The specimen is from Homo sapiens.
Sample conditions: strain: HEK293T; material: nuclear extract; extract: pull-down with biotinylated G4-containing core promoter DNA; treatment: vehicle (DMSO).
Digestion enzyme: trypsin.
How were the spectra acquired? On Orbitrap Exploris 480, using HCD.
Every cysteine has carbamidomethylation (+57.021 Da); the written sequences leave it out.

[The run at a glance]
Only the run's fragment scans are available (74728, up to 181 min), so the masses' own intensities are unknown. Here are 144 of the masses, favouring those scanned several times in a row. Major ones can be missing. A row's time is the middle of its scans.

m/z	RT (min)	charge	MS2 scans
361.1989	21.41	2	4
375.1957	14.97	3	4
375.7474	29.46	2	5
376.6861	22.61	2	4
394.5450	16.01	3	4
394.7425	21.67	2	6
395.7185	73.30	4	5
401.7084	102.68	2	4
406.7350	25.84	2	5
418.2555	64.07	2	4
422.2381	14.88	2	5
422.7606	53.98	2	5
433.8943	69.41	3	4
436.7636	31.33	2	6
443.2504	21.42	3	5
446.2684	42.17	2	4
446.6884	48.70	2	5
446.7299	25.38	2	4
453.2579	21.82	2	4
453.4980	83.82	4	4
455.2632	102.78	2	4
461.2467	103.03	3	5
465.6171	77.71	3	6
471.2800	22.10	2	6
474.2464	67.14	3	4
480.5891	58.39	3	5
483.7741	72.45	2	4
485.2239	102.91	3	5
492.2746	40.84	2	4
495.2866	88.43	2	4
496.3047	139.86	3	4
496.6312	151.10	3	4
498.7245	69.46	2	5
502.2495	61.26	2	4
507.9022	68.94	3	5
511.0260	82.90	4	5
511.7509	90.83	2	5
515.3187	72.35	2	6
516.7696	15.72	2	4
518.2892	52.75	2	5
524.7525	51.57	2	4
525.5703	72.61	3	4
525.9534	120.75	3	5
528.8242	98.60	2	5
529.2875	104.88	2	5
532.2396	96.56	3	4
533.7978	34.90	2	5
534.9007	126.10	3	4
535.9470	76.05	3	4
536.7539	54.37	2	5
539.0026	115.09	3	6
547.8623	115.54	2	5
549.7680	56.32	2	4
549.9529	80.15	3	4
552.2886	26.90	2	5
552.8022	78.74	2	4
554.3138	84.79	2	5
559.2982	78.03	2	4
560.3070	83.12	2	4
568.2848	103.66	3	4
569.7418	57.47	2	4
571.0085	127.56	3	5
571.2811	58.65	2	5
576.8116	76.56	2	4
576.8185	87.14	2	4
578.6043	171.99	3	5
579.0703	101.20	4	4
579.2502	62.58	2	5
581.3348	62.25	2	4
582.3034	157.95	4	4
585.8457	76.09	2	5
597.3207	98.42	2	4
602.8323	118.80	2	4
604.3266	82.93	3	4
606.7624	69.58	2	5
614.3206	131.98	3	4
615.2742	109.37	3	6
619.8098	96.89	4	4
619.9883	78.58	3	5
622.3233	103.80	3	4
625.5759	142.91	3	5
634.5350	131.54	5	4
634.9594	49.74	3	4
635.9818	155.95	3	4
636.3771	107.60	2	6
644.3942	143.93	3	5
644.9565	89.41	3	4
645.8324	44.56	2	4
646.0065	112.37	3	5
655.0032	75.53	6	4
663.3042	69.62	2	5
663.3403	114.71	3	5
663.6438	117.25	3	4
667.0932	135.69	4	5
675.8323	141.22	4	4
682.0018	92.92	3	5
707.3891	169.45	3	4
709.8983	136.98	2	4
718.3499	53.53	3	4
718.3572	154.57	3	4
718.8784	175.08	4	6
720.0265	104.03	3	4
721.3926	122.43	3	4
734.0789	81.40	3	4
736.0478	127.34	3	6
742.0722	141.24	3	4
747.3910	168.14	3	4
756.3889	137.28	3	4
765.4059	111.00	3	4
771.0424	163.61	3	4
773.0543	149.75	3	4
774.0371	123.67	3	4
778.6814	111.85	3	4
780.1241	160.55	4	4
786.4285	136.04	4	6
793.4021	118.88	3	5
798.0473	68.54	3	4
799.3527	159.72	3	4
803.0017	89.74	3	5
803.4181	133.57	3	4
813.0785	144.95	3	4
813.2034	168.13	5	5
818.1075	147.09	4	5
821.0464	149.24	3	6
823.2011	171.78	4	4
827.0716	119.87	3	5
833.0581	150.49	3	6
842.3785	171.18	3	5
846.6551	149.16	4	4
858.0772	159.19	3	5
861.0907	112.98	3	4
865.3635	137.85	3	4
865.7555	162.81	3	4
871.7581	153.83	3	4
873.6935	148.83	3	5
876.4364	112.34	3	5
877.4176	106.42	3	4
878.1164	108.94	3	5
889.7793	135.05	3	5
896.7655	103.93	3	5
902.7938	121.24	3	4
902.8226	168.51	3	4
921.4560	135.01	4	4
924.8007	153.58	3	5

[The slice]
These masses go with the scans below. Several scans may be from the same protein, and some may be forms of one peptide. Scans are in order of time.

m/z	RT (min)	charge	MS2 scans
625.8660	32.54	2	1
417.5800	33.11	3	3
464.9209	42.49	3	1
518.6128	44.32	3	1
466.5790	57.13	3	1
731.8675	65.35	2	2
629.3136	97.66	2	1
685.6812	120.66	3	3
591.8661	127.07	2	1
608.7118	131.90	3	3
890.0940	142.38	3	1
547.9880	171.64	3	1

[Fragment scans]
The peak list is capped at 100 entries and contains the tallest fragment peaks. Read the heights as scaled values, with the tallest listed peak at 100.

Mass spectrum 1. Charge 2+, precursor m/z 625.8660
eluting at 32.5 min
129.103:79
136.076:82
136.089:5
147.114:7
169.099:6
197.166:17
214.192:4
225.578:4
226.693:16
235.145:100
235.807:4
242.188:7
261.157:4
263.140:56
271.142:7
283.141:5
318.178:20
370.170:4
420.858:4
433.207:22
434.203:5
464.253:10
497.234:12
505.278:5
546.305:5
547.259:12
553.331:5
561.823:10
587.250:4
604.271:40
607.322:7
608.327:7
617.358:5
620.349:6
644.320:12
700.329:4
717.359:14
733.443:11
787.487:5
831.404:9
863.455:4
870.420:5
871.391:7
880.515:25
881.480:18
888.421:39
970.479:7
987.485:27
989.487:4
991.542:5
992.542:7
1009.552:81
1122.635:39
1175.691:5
Leading candidate: KIEFLRPGYK, near certain, 99%
Fragment ions:
129.103	y1-H2O
136.076	imm. Y
147.114	y1
214.192	a2
242.188	b2
464.253	y4
505.278	y8 2+
546.305	internal EFLR
561.823	y9 2+
617.358	p-NH3 2+
620.349	y5
733.443	y6
787.487	b6
880.515	y7
991.542	y8-H2O
1009.552	y8
1122.635	y9

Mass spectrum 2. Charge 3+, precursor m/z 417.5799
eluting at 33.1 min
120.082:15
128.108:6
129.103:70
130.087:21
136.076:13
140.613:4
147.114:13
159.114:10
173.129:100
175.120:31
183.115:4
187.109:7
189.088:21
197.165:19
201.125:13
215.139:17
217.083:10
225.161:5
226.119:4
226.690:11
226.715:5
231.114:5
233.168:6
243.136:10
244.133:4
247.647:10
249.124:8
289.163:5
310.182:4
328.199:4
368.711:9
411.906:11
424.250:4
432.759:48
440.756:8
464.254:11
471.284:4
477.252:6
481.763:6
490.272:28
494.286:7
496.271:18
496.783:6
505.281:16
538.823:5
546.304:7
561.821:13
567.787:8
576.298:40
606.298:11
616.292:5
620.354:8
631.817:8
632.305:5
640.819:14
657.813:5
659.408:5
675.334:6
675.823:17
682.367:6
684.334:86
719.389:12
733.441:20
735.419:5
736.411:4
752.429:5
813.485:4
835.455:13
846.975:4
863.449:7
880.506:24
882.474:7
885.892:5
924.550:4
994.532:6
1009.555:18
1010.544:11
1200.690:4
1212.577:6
Same neutral mass as scan 1, at another charge. The peaks in common include scan 1's y1, y4, y5, y6, y7, y8, y8 2+ and y9 2+.
Leading candidate: KIEFLRPGYK, near certain, 99%
Fragment ions:
120.082	imm. F
129.103	y1-H2O
130.087	y1-NH3
136.076	imm. Y
147.114	y1
225.161	b2-NH3
310.182	y2
411.906	p-NH3 3+
440.756	y7 2+
464.254	y4
471.284	b8 2+
496.271	y8-H2O 2+
505.281	y8 2+
546.304	internal EFLR
561.821	y9 2+
620.354	y5
733.441	y6
880.506	y7
1009.555	y8

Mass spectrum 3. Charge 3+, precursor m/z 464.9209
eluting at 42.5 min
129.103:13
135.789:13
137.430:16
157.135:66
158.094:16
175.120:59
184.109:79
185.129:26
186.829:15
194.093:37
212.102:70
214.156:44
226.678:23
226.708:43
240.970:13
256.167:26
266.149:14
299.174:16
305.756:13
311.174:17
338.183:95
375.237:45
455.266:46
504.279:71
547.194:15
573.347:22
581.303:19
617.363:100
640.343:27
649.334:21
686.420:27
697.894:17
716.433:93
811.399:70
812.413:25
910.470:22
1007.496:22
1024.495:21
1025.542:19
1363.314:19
Leading candidate: LAALNVTEKDYR, near certain, 99%
Fragment ions:
157.135	a2
158.094	y1-NH3
175.120	y1
185.129	b2
256.167	b3
299.174	internal ALN
338.183	y2
581.303	y4
640.343	y11 2+
811.399	y6
910.470	y7
1007.496	y8-NH3

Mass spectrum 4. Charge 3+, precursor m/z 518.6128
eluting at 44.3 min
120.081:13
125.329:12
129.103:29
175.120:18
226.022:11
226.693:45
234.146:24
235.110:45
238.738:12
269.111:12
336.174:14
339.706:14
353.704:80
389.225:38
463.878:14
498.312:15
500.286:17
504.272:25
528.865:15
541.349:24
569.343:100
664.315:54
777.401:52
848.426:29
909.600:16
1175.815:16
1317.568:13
Leading candidate: RVEIAHALCLSER, near certain, 99%
Fragment ions:
120.081	b2-NH3 2+
175.120	y1
353.704	b6 2+
389.225	b7 2+
498.312	b4
504.272	y4
541.349	a5
569.343	b5
664.315	y5
777.401	y6
848.426	y7

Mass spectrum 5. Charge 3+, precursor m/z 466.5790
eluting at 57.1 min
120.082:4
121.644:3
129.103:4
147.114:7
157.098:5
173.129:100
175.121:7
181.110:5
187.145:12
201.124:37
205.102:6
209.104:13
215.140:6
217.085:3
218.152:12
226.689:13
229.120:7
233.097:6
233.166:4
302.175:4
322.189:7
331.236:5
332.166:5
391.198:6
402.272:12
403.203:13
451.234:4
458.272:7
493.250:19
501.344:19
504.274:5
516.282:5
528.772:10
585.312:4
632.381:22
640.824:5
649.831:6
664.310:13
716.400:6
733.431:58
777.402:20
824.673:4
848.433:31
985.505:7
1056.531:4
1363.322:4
Relative to scan 4, this peptide measures about 156.10 Da lighter. The peaks in common include that scan's y1, y4, y5, y6 and y7.
Leading candidate: VEIAHALCLSER, near certain, 99%
Fragment ions:
175.121	y1
201.124	a2
229.120	b2
322.189	internal IAH
391.198	y3
451.234	internal EIAH
493.250	y8 2+
504.274	y4
528.772	y9 2+
585.312	y10 2+
640.824	y11-H2O 2+
649.831	y11 2+
664.310	y5
716.400	b7-H2O
777.402	y6
848.433	y7
985.505	y8
1056.531	y9
Likely co-fragmented peptide: SLTMVALAK, 2+, precursor 467.28. Ions: y1 147.114, y2 218.152, b3 302.175, y3 331.236, y4 402.272, y5 501.344, y6 632.381, y7 733.431

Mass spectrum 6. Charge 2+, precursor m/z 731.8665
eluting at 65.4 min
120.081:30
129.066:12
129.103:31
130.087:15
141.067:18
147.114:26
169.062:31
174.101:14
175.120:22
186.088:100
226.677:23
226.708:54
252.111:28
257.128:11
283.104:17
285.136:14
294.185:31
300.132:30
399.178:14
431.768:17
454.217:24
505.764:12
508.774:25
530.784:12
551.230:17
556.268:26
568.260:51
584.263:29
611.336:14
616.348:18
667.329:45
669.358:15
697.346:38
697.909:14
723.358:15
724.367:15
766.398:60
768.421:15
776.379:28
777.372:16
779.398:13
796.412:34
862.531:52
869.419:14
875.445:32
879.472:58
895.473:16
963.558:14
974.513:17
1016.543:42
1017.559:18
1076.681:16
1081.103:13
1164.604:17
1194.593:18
Leading candidate: GQNFHLVVNCFK, near certain, 99%
Fragment ions:
120.081	imm. F
129.103	y1-H2O
130.087	y1-NH3
147.114	y1
169.062	b2-NH3
186.088	b2
283.104	b3-NH3
285.136	internal FH
294.185	y2
300.132	b3
399.178	internal NFH
454.217	y3
508.774	y8 2+
551.230	y4-NH3
556.268	a5
568.260	y4
584.263	b5
667.329	y5
697.346	b6
723.358	p-NH3 2+
766.398	y6
768.421	a7
779.398	b7-NH3
796.412	b7
879.472	y7
895.473	b8
1016.543	y8
Likely co-fragmented peptide: ANATVDGLEQGYVVCPSEKR, 3+, precursor 731.69. Ions: y1 175.120, b3 257.128, y5 616.348, y6 776.379, y7 875.445, y8 974.513

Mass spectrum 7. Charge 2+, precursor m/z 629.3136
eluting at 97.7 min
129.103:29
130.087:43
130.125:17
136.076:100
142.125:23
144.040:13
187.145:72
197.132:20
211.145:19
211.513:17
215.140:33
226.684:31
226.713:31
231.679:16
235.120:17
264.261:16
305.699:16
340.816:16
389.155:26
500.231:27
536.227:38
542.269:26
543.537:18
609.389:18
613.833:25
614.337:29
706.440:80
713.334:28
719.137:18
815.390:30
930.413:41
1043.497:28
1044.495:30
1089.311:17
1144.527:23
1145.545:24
Leading candidate: ITLDCIMTYK, near certain, 99%
Fragment ions:
129.103	y1-H2O
130.087	y1-NH3
136.076	imm. Y
187.145	a2
197.132	b2-H2O
215.140	b2
389.155	internal LDC
542.269	y4
815.390	y6
930.413	y7
1043.497	y8
1044.495	y8 isotope
1144.527	y9

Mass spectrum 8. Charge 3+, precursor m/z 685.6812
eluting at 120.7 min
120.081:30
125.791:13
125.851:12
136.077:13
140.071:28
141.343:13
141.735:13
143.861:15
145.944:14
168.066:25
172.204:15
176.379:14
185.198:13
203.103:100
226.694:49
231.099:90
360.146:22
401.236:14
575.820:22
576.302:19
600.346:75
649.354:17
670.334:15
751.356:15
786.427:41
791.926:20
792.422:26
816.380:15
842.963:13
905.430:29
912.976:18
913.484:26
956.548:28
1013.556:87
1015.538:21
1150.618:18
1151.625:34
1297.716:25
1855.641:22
Leading candidate: TEEIDAVFHGAVWPQISR, very likely, 90%
Fragment ions:
120.081	imm. F
203.103	a2
231.099	b2
360.146	b3
575.820	y10 2+
600.346	y5
649.354	y11 2+
786.427	y6
791.926	y14 2+
792.422	y14 2+ isotope
905.430	b8
912.976	y16 2+
913.484	y16 2+ isotope
956.548	y8
1013.556	y9
1150.618	y10

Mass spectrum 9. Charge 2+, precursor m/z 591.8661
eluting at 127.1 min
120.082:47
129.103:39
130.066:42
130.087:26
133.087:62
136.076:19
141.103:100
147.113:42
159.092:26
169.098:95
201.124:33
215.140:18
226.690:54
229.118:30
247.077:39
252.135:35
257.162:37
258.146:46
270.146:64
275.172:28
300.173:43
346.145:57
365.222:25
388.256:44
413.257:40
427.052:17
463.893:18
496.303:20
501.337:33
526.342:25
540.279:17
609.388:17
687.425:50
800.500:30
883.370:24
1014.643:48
Leading candidate: PATLLWLIQK, near certain, 99%
Fragment ions:
129.103	y1-H2O
130.087	y1-NH3
141.103	a2
147.113	y1
159.092	imm. W
169.098	b2
215.140	internal TL
252.135	b3-H2O
257.162	y2-H2O
258.146	y2-NH3
270.146	b3
275.172	y2
300.173	internal LW
365.222	b4-H2O
388.256	y3
413.257	internal LLW
496.303	b5
501.337	y4
526.342	internal LLWL
687.425	y5
800.500	y6
1014.643	y8

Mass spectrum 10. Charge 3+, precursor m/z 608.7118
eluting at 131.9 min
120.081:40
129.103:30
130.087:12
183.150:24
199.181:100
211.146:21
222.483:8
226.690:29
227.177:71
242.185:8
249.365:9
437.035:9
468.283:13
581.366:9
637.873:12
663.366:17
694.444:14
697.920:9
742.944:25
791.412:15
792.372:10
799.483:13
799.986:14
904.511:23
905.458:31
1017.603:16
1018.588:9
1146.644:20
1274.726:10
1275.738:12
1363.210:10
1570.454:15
Leading candidate: LILPLKEILQNTTSLK, near certain, 99%
Fragment ions:
129.103	y1-H2O
130.087	y1-NH3
183.150	internal LP-CO
199.181	a2
211.146	internal LP
227.177	b2
468.283	internal PLKE
581.366	internal PLKEI
637.873	y11 2+
663.366	y6
742.944	y13 2+
791.412	y7
799.483	y14 2+
799.986	y14 2+ isotope
904.511	y8
1017.603	y9
1146.644	y10
1274.726	y11
1275.738	y11 isotope

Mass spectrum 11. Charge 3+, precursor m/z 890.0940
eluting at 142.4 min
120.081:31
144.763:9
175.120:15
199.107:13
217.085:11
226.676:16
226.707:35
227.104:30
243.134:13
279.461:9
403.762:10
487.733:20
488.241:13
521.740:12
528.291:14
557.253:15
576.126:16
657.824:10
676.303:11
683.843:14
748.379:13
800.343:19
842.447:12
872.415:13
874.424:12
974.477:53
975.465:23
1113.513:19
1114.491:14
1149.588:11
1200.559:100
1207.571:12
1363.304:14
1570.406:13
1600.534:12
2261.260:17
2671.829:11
Leading candidate: IENEENAIEAIELPEPEAMELER, very likely, 90%
Fragment ions:
175.120	y1
243.134	b2
487.733	y8 2+
748.379	y6
800.343	b7
974.477	y8
1113.513	b10
1200.559	y10

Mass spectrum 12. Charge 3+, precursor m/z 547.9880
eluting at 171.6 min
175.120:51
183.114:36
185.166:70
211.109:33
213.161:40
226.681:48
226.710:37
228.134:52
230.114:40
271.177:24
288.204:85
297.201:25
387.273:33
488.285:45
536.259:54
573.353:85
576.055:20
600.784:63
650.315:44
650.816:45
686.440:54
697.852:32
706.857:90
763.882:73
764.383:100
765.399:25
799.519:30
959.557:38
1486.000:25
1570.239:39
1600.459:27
Leading candidate: VITGALQCLIWVLR, near certain, 99%
Fragment ions:
175.120	y1
185.166	a2
213.161	b2
230.114	internal TGA
271.177	y2-NH3
288.204	y2
387.273	y3
573.353	y4
686.440	y5
799.519	y6
959.557	y7

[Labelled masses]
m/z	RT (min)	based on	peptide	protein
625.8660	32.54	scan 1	KIEFLRPGYK	UTP20
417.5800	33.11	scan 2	KIEFLRPGYK	UTP20
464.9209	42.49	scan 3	LAALNVTEKDYR	UTP20
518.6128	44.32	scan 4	RVEIAHALCLSER	HOXB4
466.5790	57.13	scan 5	VEIAHALCLSER	HOXB4
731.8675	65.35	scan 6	GQNFHLVVNCFK	UTP20
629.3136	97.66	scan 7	ITLDCIMTYK	UTP20
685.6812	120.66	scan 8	TEEIDAVFHGAVWPQISR	UTP20
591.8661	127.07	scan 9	PATLLWLIQK	UTP20
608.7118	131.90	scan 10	LILPLKEILQNTTSLK	UTP20
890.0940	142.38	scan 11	IENEENAIEAIELPEPEAMELER	UTP20
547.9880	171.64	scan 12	VITGALQCLIWVLR	UTP20

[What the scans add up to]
- Scans 1, 2, 3, 6, 7, 8, 9, 10, 11 and 12: 9 peptides of Small subunit processome component 20 homolog (UTP20, O75691). These scans cover residues 955-964, 1173-1190, 1504-1515, 1698-1720, 1980-1995, 2129-2142, 2174-2185, 2616-2625 and 2760-2769 of its 2785 residues.
- Scans 4 and 5: 2 peptides of Homeobox protein Hox-B4 (HOXB4, P17483). These scans cover residues 192-204 of its 251 residues.